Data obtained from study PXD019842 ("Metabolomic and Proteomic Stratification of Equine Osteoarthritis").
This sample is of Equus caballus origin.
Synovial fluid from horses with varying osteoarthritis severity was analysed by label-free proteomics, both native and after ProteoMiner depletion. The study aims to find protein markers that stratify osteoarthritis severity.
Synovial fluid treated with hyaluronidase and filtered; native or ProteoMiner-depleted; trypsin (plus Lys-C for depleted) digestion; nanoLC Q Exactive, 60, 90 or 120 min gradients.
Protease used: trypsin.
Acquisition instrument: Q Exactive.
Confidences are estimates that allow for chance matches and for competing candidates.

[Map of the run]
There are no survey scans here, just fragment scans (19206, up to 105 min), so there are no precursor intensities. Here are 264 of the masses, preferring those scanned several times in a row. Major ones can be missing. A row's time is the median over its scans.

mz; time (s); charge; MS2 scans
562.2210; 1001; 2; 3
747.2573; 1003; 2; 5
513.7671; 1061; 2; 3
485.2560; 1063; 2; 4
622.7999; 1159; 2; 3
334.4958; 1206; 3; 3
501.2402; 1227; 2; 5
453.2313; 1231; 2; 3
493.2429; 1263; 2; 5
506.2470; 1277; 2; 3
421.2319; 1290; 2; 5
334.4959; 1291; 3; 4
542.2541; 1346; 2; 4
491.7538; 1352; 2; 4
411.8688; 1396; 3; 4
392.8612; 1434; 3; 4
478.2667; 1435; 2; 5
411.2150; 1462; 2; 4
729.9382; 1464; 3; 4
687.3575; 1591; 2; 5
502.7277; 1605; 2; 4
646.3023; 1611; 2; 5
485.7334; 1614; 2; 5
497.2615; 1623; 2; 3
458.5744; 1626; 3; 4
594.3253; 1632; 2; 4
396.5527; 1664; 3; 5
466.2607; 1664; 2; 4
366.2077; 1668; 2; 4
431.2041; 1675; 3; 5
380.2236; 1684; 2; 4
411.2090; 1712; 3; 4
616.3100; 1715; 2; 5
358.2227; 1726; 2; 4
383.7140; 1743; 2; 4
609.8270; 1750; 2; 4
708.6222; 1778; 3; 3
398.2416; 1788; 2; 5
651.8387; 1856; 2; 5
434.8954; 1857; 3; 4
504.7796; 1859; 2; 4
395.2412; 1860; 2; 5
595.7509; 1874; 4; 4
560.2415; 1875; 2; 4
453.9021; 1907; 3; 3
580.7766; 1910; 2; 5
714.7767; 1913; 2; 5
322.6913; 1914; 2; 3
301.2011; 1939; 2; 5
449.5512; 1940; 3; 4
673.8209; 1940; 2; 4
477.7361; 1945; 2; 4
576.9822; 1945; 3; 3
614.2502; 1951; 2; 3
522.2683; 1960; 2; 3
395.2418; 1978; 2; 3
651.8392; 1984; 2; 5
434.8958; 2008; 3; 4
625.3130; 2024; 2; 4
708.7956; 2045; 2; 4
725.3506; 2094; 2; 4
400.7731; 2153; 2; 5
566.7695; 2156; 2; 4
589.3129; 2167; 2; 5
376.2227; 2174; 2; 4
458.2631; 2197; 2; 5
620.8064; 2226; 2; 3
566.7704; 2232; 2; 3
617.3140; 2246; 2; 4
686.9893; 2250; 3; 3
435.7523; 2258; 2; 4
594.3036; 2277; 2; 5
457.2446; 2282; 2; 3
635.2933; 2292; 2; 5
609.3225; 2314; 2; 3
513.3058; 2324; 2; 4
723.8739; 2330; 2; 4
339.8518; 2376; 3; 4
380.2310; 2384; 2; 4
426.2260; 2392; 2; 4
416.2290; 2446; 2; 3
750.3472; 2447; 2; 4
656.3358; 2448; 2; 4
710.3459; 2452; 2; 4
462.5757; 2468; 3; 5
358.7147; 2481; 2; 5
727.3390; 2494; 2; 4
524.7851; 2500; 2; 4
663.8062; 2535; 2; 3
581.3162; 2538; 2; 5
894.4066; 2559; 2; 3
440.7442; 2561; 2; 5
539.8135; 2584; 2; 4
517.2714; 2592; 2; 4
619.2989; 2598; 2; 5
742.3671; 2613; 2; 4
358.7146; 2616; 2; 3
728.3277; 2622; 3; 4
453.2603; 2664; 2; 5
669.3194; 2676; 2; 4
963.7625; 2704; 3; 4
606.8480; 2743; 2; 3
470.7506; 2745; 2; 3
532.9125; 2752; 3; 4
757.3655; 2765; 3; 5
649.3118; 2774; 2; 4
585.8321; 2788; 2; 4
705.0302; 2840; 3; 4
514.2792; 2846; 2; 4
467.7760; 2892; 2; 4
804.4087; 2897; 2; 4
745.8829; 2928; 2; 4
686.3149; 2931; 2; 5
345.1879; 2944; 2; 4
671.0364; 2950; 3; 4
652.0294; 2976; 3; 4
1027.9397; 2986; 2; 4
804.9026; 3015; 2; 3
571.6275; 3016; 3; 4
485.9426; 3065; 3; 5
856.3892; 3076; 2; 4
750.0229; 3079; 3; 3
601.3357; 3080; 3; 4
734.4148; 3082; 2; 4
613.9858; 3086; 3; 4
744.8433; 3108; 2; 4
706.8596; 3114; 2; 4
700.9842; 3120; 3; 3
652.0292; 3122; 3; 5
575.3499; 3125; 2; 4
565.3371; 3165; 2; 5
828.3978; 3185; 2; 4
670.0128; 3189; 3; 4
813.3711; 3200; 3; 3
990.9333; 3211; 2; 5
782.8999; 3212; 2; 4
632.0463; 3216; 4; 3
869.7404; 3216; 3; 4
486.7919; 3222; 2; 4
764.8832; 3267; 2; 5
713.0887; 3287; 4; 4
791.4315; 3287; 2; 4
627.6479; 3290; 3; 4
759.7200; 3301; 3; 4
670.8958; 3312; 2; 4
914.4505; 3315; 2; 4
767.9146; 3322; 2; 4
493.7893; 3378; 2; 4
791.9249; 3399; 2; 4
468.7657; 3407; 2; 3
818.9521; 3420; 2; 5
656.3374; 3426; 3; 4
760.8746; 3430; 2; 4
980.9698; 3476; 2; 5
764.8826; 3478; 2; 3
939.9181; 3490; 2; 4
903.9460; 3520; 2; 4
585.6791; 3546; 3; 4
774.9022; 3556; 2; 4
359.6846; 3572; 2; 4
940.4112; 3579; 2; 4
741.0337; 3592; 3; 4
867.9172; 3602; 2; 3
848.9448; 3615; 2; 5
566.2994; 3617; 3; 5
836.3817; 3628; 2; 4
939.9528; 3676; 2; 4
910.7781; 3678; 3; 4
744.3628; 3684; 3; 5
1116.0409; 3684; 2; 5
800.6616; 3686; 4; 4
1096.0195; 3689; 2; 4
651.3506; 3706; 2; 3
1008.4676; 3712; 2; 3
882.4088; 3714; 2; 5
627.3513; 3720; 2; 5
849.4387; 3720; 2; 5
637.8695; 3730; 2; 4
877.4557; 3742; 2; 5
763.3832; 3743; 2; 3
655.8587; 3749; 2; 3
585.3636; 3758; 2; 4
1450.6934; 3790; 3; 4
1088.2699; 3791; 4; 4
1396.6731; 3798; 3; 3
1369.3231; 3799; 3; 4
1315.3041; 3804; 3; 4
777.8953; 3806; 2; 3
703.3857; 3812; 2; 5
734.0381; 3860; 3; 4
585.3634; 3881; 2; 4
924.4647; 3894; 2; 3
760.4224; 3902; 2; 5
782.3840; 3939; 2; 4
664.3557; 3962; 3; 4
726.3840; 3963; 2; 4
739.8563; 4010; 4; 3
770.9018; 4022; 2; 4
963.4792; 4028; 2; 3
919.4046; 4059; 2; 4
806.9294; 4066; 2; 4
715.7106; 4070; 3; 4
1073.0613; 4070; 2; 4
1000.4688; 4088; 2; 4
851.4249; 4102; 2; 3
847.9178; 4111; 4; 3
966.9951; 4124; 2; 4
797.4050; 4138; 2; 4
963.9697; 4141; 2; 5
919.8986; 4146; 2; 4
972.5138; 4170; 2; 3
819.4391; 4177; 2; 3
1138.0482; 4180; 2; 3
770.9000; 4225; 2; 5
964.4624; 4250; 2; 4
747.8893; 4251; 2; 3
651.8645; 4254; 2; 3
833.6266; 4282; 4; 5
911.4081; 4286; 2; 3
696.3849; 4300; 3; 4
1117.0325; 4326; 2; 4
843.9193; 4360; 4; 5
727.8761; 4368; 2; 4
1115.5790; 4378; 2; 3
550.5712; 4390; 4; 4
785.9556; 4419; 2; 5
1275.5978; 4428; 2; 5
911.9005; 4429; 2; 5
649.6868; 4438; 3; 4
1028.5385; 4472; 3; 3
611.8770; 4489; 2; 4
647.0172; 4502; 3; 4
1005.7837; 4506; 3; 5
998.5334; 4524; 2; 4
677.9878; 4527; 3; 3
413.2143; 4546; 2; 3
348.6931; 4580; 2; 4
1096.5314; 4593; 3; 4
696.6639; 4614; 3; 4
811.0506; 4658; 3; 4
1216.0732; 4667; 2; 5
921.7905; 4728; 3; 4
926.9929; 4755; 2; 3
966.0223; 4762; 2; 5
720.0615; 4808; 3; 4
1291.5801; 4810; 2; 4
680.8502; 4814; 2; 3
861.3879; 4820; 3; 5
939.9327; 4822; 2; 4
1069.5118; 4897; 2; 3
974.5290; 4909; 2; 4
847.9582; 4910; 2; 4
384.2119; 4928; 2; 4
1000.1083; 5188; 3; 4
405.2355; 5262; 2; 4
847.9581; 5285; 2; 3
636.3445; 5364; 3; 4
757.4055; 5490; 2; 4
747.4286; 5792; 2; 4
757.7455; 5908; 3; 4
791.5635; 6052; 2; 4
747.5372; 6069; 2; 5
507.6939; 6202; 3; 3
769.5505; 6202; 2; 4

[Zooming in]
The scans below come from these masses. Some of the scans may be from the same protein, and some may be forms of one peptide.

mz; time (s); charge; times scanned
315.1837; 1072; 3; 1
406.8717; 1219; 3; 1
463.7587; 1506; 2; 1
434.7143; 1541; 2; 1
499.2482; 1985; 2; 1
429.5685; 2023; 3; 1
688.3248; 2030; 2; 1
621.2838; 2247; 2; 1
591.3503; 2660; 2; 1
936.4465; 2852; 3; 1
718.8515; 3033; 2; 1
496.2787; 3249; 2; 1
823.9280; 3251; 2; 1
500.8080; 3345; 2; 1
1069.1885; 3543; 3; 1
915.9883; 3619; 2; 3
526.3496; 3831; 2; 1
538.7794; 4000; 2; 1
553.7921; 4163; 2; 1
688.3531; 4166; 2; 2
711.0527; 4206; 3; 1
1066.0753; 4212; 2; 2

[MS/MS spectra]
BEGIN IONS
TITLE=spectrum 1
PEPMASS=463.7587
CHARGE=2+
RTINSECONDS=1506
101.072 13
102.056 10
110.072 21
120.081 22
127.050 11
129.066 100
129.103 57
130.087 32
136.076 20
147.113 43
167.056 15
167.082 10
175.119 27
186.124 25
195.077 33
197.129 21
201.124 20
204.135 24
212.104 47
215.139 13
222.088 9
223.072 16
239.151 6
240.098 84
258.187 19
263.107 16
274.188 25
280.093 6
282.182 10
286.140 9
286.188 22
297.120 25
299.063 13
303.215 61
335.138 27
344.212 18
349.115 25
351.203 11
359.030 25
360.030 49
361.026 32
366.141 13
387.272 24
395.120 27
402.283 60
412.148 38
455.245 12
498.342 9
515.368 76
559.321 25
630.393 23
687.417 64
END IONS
Proposed peptide: [Gln->pyro-Glu]-QQGDLVRK, probability 0.99
Protein: Glycine--tRNA ligase (GARS1, F7CMB4)
Fragment ions:
240.098: b2
515.368: y4
687.417: y6
303.215: y2
402.283: y3
129.103: y1-H2O
212.104: a2
147.113: y1
412.148: b4
130.087: y1-NH3
395.120: b4-NH3
297.120: b3
630.393: y5
286.188: y2-NH3
258.187: y4++
344.212: y6++
223.072: b2-NH3
101.072: imm. Q
455.245: precursor-NH3++
286.140: internal GDL
498.342: y4-NH3
222.088: b2-H2O
280.093: b3-NH3

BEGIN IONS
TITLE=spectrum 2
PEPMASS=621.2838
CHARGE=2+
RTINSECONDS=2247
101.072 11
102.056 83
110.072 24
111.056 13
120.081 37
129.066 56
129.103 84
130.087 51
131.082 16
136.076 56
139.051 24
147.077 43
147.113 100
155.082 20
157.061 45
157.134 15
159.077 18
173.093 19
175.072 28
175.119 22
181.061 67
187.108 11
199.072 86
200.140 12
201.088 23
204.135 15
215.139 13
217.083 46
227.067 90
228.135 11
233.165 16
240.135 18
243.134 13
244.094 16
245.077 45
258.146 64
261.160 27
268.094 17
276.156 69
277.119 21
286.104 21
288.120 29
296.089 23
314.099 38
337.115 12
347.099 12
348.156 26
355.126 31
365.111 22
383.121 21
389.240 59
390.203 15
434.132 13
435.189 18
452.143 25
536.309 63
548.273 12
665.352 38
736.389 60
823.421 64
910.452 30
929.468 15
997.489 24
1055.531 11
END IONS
Proposed peptide: EDSSSAEFLEK, probability 0.99
Protein: Sorting nexin-1 (SNX1, A0A5F5PGU1)
Fragment ions:
147.113: y1
227.067: b2-H2O
129.103: y1-H2O
102.056: a1
276.156: y2
823.421: y7
258.146: y2-H2O
536.309: y4
736.389: y6
389.240: y3
130.087: y1-NH3
217.083: a2
157.061: internal SS-H2O
245.077: b2
147.077: internal SS-CO
665.352: y5
314.099: b3-H2O
120.081: imm. F
910.452: y8
288.120: internal SAE
175.072: internal SS
261.160: internal FL
348.156: internal AEF
997.489: y9
201.088: internal AE
277.119: internal EF
173.093: internal AE-CO
435.189: internal SAEF
159.077: internal SA
131.082: internal SA-CO
233.165: internal FL-CO
390.203: internal EFL
215.139: internal LE-CO
243.134: internal LE

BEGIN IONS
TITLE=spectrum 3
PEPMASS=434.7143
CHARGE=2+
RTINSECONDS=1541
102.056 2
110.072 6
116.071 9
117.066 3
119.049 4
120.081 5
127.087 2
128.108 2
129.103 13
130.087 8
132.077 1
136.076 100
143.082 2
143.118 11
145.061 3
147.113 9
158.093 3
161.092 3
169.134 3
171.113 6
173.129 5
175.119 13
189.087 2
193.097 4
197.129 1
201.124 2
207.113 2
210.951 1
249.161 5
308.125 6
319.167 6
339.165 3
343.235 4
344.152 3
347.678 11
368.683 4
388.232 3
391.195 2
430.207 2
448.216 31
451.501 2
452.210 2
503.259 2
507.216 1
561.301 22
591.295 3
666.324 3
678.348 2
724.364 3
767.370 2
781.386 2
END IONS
Proposed peptide: SGYLGSER, probability 0.99
Protein: Ezrin (EZR, F7BPT4)
Fragment ions:
136.076: imm. Y
448.216: y4
561.301: y5
175.119: y1
143.118: internal LG-CO
171.113: internal LG
308.125: b3
145.061: b2
117.066: a2
724.364: y6
158.093: y1-NH3
391.195: y3
102.056: imm. E
781.386: y7
430.207: y4-H2O

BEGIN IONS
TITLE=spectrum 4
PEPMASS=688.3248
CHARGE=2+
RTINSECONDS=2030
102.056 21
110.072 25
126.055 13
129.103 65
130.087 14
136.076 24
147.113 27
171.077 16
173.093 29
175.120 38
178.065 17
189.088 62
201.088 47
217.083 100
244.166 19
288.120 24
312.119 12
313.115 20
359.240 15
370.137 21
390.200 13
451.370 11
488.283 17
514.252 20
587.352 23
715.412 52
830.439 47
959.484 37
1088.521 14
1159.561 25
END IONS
Proposed peptide: SEAEEN[Deamidated]GAVEIAR, probability 0.99
Protein: Protein kinase cAMP-dependent type II regulatory subunit beta (PRKAR2B, A0A9L0TB81)
Fragment ions:
217.083: b2
189.088: a2
715.412: y7
201.088: internal EA
830.439: y8
175.120: y1
959.484: y9
173.093: internal EA-CO
1159.561: y11
288.120: b3
587.352: y5
102.056: imm. E
488.283: y4
359.240: y3
1088.521: y10

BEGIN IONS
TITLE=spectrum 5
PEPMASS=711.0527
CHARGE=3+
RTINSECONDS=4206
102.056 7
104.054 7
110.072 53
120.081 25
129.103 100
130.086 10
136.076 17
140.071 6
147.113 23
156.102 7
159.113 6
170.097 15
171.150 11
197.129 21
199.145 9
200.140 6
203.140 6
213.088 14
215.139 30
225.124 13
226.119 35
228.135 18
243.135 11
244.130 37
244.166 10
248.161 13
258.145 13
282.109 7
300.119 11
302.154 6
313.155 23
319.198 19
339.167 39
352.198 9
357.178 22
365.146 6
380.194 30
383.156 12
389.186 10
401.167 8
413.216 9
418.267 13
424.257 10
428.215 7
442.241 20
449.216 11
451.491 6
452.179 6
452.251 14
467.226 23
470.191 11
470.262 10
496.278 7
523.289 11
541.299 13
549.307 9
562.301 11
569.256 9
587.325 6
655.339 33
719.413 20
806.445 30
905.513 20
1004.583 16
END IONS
Proposed peptide: EINLAPDSTSVVVSGLMVATK, probability 0.99
Protein: Fibronectin (FN1, Q28377)
Fragment ions:
129.103: y1-H2O
339.167: b3-H2O
244.130: internal VSG
226.119: internal VSG-H2O
806.445: y8
215.139: a2
147.113: y1
357.178: b3
905.513: y9
719.413: y7
319.198: y3
1004.583: y10
452.251: b4-H2O
248.161: y2
541.299: b5
258.145: internal SGL
225.124: b2-H2O
418.267: y4
243.135: b2
523.289: b5-H2O
300.119: internal PDS
389.186: internal SGLM
470.262: b4
130.086: y1-NH3
549.307: y5
401.167: internal PDST
104.054: imm. M
282.109: internal PDS-H2O
102.056: a1
302.154: internal GLM

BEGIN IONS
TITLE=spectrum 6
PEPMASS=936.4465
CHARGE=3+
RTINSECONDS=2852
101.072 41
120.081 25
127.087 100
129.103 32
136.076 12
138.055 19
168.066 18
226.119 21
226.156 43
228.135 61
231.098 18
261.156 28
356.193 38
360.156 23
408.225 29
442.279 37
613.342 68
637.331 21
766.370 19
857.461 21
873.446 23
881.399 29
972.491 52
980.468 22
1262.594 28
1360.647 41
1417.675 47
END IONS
Proposed peptide: SRVVGNPFDSQTEQGPQVDETQFNK, probability 0.99
Protein: Aldehyde dehydrogenase, mitochondrial (ALDH2, P12762)
Fragment ions:
613.342: b6
228.135: internal QV
972.491: b9
1417.675: b13
101.072: imm. Q
1360.647: y24++
442.279: b4
129.103: y1-H2O
408.225: y3
881.399: y7
1262.594: y11
261.156: y2
120.081: imm. F
360.156: internal PFD
980.468: y8
857.461: b8
637.331: y5
226.119: internal PQ
766.370: y6
231.098: internal TE

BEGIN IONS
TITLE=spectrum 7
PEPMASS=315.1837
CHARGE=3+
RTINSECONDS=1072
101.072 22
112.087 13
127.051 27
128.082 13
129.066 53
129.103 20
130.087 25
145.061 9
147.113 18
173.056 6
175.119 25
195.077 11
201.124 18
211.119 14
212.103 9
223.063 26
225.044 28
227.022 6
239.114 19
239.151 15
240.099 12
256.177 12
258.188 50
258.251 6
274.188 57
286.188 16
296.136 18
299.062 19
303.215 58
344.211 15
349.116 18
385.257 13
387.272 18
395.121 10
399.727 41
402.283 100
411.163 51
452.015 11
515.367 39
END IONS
Relative to scan 1, this peptide measures about 17.03 Da heavier. The peaks in common include scan 1's y1, y2, y3, y4, y4++ and y6++.
Proposed peptide: QQGDLVRK, probability 0.99
Protein: Glycine--tRNA ligase (GARS1, F7CMB4)
Fragment ions:
402.283: y3
303.215: y2
411.163: b4-H2O
258.188: y4++
399.727: y7-NH3++
515.367: y4
130.087: y1-NH3
101.072: a1
129.103: y1-H2O
239.114: b2-H2O
296.136: b3-H2O
147.113: y1
286.188: y2-NH3
344.211: y6++
112.087: imm. R-NH3
385.257: y3-NH3
256.177: internal VR
240.099: b2-NH3
145.061: internal GD-CO
173.056: internal GD

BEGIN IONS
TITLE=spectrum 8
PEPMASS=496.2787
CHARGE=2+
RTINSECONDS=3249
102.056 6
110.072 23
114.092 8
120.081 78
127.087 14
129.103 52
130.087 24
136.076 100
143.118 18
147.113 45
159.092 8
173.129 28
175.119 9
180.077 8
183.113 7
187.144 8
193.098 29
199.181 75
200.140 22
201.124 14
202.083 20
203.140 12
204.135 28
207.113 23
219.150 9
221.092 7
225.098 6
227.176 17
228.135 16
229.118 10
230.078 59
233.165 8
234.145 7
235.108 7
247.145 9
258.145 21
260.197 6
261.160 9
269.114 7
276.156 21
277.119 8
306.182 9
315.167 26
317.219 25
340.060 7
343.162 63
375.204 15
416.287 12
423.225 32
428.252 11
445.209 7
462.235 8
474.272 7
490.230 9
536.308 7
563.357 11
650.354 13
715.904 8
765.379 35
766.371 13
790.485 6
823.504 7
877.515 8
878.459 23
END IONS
Proposed peptide: ILDNLFEK, probability 0.99
Protein: Amyloid beta A4 precursor protein-binding family B member 1-interacting protein (APBB1IP, F6WE40)
Fragment ions:
120.081: imm. F
199.181: a2
343.162: internal LDN
129.103: y1-H2O
147.113: y1
765.379: y6
423.225: y3
130.087: y1-NH3
878.459: y7
258.145: y2-H2O
276.156: y2
227.176: b2
375.204: internal NLF
650.354: y5
490.230: internal DNLF
536.308: y4
102.056: imm. E

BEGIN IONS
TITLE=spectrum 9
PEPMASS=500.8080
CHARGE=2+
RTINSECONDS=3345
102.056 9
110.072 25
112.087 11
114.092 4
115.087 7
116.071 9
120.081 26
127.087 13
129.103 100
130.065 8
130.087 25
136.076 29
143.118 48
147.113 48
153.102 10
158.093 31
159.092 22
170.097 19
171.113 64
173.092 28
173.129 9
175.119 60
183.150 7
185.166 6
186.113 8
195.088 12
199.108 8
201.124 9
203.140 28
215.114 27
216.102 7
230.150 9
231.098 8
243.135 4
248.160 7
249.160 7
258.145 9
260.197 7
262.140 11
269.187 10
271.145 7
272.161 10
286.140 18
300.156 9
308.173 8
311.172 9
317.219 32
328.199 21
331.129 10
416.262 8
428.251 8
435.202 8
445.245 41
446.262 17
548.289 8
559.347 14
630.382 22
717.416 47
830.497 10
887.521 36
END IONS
Proposed peptide: LGLSALEGLK, probability 0.99
Protein: TPD52 like 2 (F6WKA8)
Fragment ions:
129.103: y1-H2O
171.113: b2
147.113: y1
143.118: a2
717.416: y7
887.521: y9
317.219: y3
130.087: y1-NH3
630.382: y6
446.262: y4
559.347: y5
830.497: y8
153.102: b2-H2O
272.161: internal LSA
300.156: internal LEG
102.056: imm. E
258.145: internal GLS
428.251: y4-H2O
260.197: y2

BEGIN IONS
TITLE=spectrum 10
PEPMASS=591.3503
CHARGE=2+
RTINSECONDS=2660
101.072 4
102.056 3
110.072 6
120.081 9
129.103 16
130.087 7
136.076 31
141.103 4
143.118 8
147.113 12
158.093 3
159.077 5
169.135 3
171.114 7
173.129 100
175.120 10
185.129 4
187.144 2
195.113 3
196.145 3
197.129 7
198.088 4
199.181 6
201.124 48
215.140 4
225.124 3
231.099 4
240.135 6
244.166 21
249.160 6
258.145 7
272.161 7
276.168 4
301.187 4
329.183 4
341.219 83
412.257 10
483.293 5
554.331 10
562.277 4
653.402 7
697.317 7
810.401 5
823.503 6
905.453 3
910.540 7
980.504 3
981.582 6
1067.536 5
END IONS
Proposed peptide: SLASGLVAAAPPK, probability 0.99
Protein: Microtubule-associated protein (MAP4, A0A3Q2LJQ0)
Fragment ions:
173.129: a2
341.219: y3
201.124: b2
244.166: y2
129.103: y1-H2O
147.113: y1
554.331: y6
412.257: y4
143.118: internal GL-CO
910.540: y10
258.145: internal SGL
130.087: y1-NH3
272.161: b3
171.114: internal GL
653.402: y7
240.135: internal AAP
981.582: y11
823.503: y9
159.077: internal AS
483.293: y5
185.129: internal LA
329.183: internal LASG
195.113: internal PP

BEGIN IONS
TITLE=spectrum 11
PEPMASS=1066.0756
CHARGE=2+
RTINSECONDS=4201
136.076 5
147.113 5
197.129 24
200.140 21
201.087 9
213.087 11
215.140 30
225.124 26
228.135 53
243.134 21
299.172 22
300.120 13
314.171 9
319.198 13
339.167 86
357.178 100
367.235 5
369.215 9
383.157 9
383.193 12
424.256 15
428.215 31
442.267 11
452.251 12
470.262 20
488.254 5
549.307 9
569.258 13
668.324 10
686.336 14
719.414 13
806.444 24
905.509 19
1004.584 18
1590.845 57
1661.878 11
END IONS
The same neutral mass as scan 5, at another charge and at about the same time. Shared peaks include scan 5's b4, y1, y3, y5, y7, y8, y9 and y10.
Proposed peptide: EINLAPDSTSVVVSGLMVATK, probability 0.99
Protein: Fibronectin (FN1, Q28377)
Fragment ions:
357.178: b3
339.167: b3-H2O
1590.845: y16
228.135: internal IN
215.140: a2
225.124: b2-H2O
806.444: y8
299.172: internal NLA
200.140: internal IN-CO
243.134: b2
470.262: b4
905.509: y9
1004.584: y10
719.414: y7
319.198: y3
300.120: internal PDS
452.251: b4-H2O
1661.878: y17
442.267: a4
213.087: internal PD
549.307: y5
147.113: y1

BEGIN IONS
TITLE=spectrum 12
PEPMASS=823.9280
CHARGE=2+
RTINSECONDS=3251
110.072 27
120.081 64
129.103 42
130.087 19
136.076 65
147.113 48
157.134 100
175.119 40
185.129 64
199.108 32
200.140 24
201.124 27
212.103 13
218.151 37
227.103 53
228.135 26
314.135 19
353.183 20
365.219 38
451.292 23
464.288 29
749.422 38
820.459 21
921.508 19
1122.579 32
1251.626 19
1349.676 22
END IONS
Proposed peptide: ALNPESNTAGLDVFAK, probability 0.99
Protein: Chloride intracellular channel protein 1 (CLIC1, F6ZHQ5)
Fragment ions:
157.134: a2
185.129: b2
120.081: imm. F
227.103: internal PE
147.113: y1
129.103: y1-H2O
365.219: y3
749.422: y7
218.151: y2
199.108: internal PE-CO
1122.579: y11
464.288: y4
201.124: y2-NH3
228.135: internal LN
200.140: y2-H2O
820.459: y8
130.087: y1-NH3
314.135: internal PES
1251.626: y12
921.508: y9
212.103: internal NP

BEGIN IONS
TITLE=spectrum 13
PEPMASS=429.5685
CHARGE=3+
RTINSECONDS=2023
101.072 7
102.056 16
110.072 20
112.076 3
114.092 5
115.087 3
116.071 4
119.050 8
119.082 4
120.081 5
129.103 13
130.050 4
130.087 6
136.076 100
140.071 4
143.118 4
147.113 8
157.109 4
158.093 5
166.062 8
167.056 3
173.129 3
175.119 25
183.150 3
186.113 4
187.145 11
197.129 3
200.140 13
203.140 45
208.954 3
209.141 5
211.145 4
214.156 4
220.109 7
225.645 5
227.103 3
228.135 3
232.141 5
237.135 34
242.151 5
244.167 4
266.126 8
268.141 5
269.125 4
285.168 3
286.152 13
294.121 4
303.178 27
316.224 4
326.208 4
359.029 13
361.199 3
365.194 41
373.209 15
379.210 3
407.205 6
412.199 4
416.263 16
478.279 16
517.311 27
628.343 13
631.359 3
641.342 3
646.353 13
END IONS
Proposed peptide: VHQLYETIQR, probability 0.99
Protein: Dynactin subunit 2 (DCTN2, A0A9L0T5N9)
Fragment ions:
136.076: imm. Y
365.194: b3
237.135: b2
517.311: y4
303.178: y2
175.119: y1
110.072: imm. H
478.279: b4
416.263: y3
102.056: imm. E
286.152: y2-NH3
628.343: y5-H2O
646.353: y5
266.126: internal HQ
101.072: imm. Q
242.151: internal QL
209.141: a2
158.093: y1-NH3
214.156: internal QL-CO
157.109: y1-H2O
641.342: b5
379.210: internal HQL
285.168: y2-H2O

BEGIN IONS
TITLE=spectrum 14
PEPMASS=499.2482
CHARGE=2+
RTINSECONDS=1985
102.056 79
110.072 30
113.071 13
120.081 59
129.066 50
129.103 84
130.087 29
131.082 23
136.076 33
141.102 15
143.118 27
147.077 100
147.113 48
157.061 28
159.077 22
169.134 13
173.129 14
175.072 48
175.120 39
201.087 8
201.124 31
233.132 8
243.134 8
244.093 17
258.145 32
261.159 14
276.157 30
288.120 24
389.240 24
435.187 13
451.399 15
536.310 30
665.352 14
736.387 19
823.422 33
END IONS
Relative to scan 2, the neutral mass is about 244.07 Da lighter. The peaks in common include that scan's y1, y2, y3, y4, y5, y6 and y7.
Proposed peptide: SSSAEFLEK, probability 0.99
Protein: Sorting nexin-1 (SNX1, A0A5F5PGU1)
Fragment ions:
147.077: a2
129.103: y1-H2O
102.056: imm. E
120.081: imm. F
175.072: b2
147.113: y1
823.422: y7
258.145: y2-H2O
536.310: y4
276.157: y2
130.087: y1-NH3
157.061: b2-H2O
288.120: internal SAE
389.240: y3
131.082: internal SA-CO
159.077: internal SA
736.387: y6
244.093: b3-H2O
665.352: y5
261.159: internal FL
435.187: internal SAEF
201.087: internal AE
243.134: internal LE

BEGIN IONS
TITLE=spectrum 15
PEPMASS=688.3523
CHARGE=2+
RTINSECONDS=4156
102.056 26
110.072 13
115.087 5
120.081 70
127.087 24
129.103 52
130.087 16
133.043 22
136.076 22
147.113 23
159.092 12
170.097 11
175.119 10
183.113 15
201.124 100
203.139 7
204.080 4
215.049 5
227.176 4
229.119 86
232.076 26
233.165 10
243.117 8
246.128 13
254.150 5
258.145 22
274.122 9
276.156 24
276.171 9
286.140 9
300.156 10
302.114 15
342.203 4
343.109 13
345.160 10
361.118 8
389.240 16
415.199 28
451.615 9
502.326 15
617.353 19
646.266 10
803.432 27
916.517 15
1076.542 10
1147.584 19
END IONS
Proposed peptide: VEAC[Carbamidomethyl]LWDLLEK, probability 0.99
Protein: Gamma-interferon-inducible lysosomal thiol reductase (IFI30, F7BN14)
Fragment ions:
201.124: a2
229.119: b2
129.103: y1-H2O
415.199: internal LWD
803.432: y6
102.056: imm. E
232.076: internal AC[Carbamidomethyl]
276.156: y2
147.113: y1
258.145: y2-H2O
133.043: imm. C(cam)
617.353: y5
1147.584: y9
130.087: y1-NH3
389.240: y3
302.114: internal WD
502.326: y4
916.517: y7
343.109: internal EAC[Carbamidomethyl]-H2O
246.128: internal C[Carbamidomethyl]L-CO
159.092: imm. W
345.160: internal AC[Carbamidomethyl]L
300.156: b3
1076.542: y8
274.122: internal C[Carbamidomethyl]L
361.118: internal EAC[Carbamidomethyl]
227.176: internal LL
342.203: internal DLL
204.080: internal AC[Carbamidomethyl]-CO

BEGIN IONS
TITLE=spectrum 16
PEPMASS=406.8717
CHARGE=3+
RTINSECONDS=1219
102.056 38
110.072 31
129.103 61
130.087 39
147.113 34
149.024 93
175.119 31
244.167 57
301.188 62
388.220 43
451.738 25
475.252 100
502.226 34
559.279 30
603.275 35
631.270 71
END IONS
Proposed peptide: TERDELSSGPK, probability 0.99
Protein: phosphatidylinositol-3,4,5-trisphosphate 5-phosphatase (INPP5D, F7BUY8)
Fragment ions:
475.252: y5
631.270: b5
301.188: y3
129.103: y1-H2O
244.167: y2
388.220: y4
130.087: y1-NH3
102.056: imm. E
603.275: a5
147.113: y1
502.226: b4
559.279: y10++

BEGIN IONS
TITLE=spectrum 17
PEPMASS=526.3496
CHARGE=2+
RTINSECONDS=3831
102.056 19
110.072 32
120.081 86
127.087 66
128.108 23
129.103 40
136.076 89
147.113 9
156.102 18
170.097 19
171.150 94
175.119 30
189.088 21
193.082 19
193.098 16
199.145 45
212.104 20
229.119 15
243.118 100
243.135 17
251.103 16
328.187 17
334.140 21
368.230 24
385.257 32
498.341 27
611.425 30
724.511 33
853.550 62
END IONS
Proposed peptide: VVELLLPIR, probability 0.99
Protein: Tetratricopeptide repeat protein 38 (TTC38, A0A9L0TIW2)
Fragment ions:
171.150: a2
853.550: y7
199.145: b2
724.511: y6
385.257: y3
611.425: y5
175.119: y1
498.341: y4
368.230: y3-NH3
102.056: imm. E
328.187: b3

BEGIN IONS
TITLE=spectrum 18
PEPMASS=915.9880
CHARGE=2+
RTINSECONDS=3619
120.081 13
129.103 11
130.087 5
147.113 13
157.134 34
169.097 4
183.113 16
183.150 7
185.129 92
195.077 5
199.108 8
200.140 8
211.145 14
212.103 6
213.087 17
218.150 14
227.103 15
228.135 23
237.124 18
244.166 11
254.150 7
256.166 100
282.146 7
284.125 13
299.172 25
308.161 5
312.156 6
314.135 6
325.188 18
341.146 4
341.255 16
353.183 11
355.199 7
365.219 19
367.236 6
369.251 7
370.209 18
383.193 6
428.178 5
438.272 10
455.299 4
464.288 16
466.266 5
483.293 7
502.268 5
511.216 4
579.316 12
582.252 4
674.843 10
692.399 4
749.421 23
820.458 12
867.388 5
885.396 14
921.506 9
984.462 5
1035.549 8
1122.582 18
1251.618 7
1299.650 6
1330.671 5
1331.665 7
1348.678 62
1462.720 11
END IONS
Relative to scan 12, this peptide measures about 184.12 Da heavier. Recurring here: that scan's y2, y3, y4, y7, y8, y9, y11 and y12. Moved by the same mass: scan 12's b2 to 369.251 (b4 here).
Proposed peptide: LAALNPESNTAGLDVFAK, probability 0.99
Protein: Chloride intracellular channel protein 1 (CLIC1, F6ZHQ5)
Fragment ions:
256.166: b3
185.129: b2
1348.678: y13
157.134: a2
299.172: internal ALN
228.135: internal LN
749.421: y7
365.219: y3
1122.582: y11
370.209: internal AALN
325.188: internal LNP
341.255: a4
464.288: y4
227.103: internal PE
218.150: y2
120.081: imm. F
147.113: y1
579.316: y5
820.458: y8
1462.720: y14
129.103: y1-H2O
674.843: y13++
921.506: y9
199.108: internal PE-CO
1035.549: y10
200.140: y2-H2O
1251.618: y12
369.251: b4
1331.665: y13-H2O iso1
483.293: b5
314.135: internal PES
212.103: internal NP
428.178: internal NPES
466.266: b5-NH3
1330.671: y13-H2O
130.087: y1-NH3
341.146: internal NPE
455.299: a5
692.399: y6

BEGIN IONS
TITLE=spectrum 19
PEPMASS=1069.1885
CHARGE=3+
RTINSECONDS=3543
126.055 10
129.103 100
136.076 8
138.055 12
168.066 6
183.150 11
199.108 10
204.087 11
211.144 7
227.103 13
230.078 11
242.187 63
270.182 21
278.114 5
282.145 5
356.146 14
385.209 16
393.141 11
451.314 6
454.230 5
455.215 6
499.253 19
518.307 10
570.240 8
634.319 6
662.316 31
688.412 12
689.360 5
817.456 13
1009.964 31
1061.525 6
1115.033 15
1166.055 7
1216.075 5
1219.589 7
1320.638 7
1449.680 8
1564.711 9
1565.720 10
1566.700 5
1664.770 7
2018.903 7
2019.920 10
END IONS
Proposed peptide: [Carbamidomethyl]-VLDNYLTTPLPEEVDETSAEDEGISQRK, probability 0.75
Protein: Chloride intracellular channel protein 1 (CLIC1, F6ZHQ5), if the peptide is right
Fragment ions:
129.103: a1
242.187: a2
1009.964: y18++
662.316: b5
270.182: b2
499.253: b4
385.209: b3
1115.033: y20++
356.146: internal PEE
227.103: internal PE
817.456: y7
688.412: y6
183.150: internal PL-CO
230.078: internal DN
393.141: internal DNY
518.307: y4
1565.720: y14 iso1
2019.920: y18 iso1
199.108: internal TP
1564.711: y14
136.076: imm. Y
570.240: internal PEEVD
1449.680: y13
211.144: internal PL
1219.589: y11
2018.903: y18
1320.638: y12
634.319: a5
455.215: internal PEEV
1061.525: y9
278.114: internal NY
1216.075: y22++

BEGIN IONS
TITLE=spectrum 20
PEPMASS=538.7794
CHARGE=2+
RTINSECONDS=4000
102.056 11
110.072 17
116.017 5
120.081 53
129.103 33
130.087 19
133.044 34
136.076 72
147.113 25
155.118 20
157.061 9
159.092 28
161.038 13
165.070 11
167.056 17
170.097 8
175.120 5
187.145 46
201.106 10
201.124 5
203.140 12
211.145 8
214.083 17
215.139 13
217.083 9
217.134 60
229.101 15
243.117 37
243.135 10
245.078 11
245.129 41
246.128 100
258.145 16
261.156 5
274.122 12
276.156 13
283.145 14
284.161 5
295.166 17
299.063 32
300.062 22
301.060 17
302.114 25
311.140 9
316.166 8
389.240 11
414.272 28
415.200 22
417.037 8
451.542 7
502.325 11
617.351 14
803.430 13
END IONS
Relative to scan 15, the neutral mass is about 299.15 Da lighter. The peaks in common include scan 15's y1, y2, y3, y4, y5 and y6.
Proposed peptide: C[Carbamidomethyl]LWDLLEK, probability 0.99
Protein: Gamma-interferon-inducible lysosomal thiol reductase (IFI30, F7BN14)
Fragment ions:
246.128: a2
133.044: a1
129.103: y1-H2O
159.092: imm. W
147.113: y1
415.200: internal LWD
130.087: y1-NH3
258.145: y2-H2O
617.351: y5
803.430: y6
276.156: y2
274.122: b2
389.240: y3
502.325: y4
102.056: imm. E

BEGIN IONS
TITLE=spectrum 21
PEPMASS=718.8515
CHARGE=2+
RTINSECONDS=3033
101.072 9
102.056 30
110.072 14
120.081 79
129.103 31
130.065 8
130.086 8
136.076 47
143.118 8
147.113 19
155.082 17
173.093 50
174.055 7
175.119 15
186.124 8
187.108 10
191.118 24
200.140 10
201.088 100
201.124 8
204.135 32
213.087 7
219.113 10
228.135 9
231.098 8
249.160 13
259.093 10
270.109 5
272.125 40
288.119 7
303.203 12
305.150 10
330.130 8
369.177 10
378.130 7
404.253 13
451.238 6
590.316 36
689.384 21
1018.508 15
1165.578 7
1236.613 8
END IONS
Proposed peptide: AEAFDDVVGETVGK, probability 0.99
Protein: Microtubule-associated protein (MAP4, A0A3Q2LJQ0)
Fragment ions:
201.088: b2
120.081: imm. F
173.093: a2
272.125: b3
590.316: y6
204.135: y2
129.103: y1-H2O
102.056: imm. E
191.118: internal AF-CO
689.384: y7
147.113: y1
1018.508: y10
404.253: y4
303.203: y3
187.108: y2-NH3
219.113: internal AF
330.130: internal DDV
130.086: y1-NH3
231.098: internal ET
186.124: y2-H2O
1236.613: y12
201.124: internal TV
288.119: internal GET
378.130: internal FDD
1165.578: y11
213.087: internal ET-H2O
270.109: internal GET-H2O

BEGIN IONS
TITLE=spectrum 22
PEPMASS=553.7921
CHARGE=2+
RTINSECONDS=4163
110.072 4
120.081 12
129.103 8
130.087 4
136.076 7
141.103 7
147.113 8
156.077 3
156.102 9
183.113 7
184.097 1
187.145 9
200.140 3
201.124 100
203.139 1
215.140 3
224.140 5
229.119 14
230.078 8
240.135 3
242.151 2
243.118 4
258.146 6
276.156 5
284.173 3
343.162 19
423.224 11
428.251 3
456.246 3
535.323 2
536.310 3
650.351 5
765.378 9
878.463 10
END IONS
Against scan 8, this peptide measures about 115.03 Da heavier. The peaks in common include scan 8's y1, y2, y3, y4, y5, y6 and y7.
Proposed peptide: DILDNLFEK, probability 0.99
Protein: Amyloid beta A4 precursor protein-binding family B member 1-interacting protein (APBB1IP, F6WE40)
Fragment ions:
201.124: a2
343.162: internal LDN
229.119: b2
120.081: imm. F
423.224: y3
878.463: y7
765.378: y6
230.078: internal DN
129.103: y1-H2O
147.113: y1
258.146: y2-H2O
650.351: y5
276.156: y2
130.087: y1-NH3
456.246: internal ILDN
536.310: y4

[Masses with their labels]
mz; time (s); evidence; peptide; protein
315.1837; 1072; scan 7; QQGDLVRK; GARS1
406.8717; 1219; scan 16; TERDELSSGPK; INPP5D
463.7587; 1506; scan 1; [Gln->pyro-Glu]-QQGDLVRK; GARS1
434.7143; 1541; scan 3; SGYLGSER; EZR
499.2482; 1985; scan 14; SSSAEFLEK; SNX1
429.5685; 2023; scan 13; VHQLYETIQR; DCTN2
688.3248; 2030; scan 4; SEAEEN[Deamidated]GAVEIAR; PRKAR2B
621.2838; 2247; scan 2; EDSSSAEFLEK; SNX1
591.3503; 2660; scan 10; SLASGLVAAAPPK; MAP4
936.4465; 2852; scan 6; SRVVGNPFDSQTEQGPQVDETQFNK; ALDH2
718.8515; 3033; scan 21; AEAFDDVVGETVGK; MAP4
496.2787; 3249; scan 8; ILDNLFEK; APBB1IP
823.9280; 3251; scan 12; ALNPESNTAGLDVFAK; CLIC1
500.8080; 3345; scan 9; LGLSALEGLK; TPD52 like 2 (F6WKA8)
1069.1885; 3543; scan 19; [Carbamidomethyl]-VLDNYLTTPLPEEVDETSAEDEGISQRK (uncertain); CLIC1, if the peptide is right
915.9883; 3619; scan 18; LAALNPESNTAGLDVFAK; CLIC1
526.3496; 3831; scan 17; VVELLLPIR; TTC38
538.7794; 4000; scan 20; C[Carbamidomethyl]LWDLLEK; IFI30
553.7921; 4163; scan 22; DILDNLFEK; APBB1IP
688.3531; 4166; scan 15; VEAC[Carbamidomethyl]LWDLLEK; IFI30
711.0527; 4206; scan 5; EINLAPDSTSVVVSGLMVATK; FN1
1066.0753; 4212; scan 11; EINLAPDSTSVVVSGLMVATK; FN1

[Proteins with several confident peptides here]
- Scans 2 and 14: 2 peptides of Sorting nexin-1 (SNX1, A0A5F5PGU1). These scans cover residues 264-274 of its 559 residues.
- Scans 8 and 22: 2 peptides of Amyloid beta A4 precursor protein-binding family B member 1-interacting protein (APBB1IP, F6WE40). These scans cover residues 348-356 of its 801 residues.
- Scans 10 and 21: 2 peptides of Microtubule-associated protein (MAP4, A0A3Q2LJQ0). These scans cover residues 31-44 and 1810-1822 of its 2221 residues.
- Scans 12 and 18: 2 peptides of Chloride intracellular channel protein 1 (CLIC1, F6ZHQ5). These scans cover residues 96-113 of its 253 residues. Scan 19 may belong here too.
- Scans 15 and 20: 2 peptides of Gamma-interferon-inducible lysosomal thiol reductase (IFI30, F7BN14). These scans cover residues 125-135 of its 246 residues.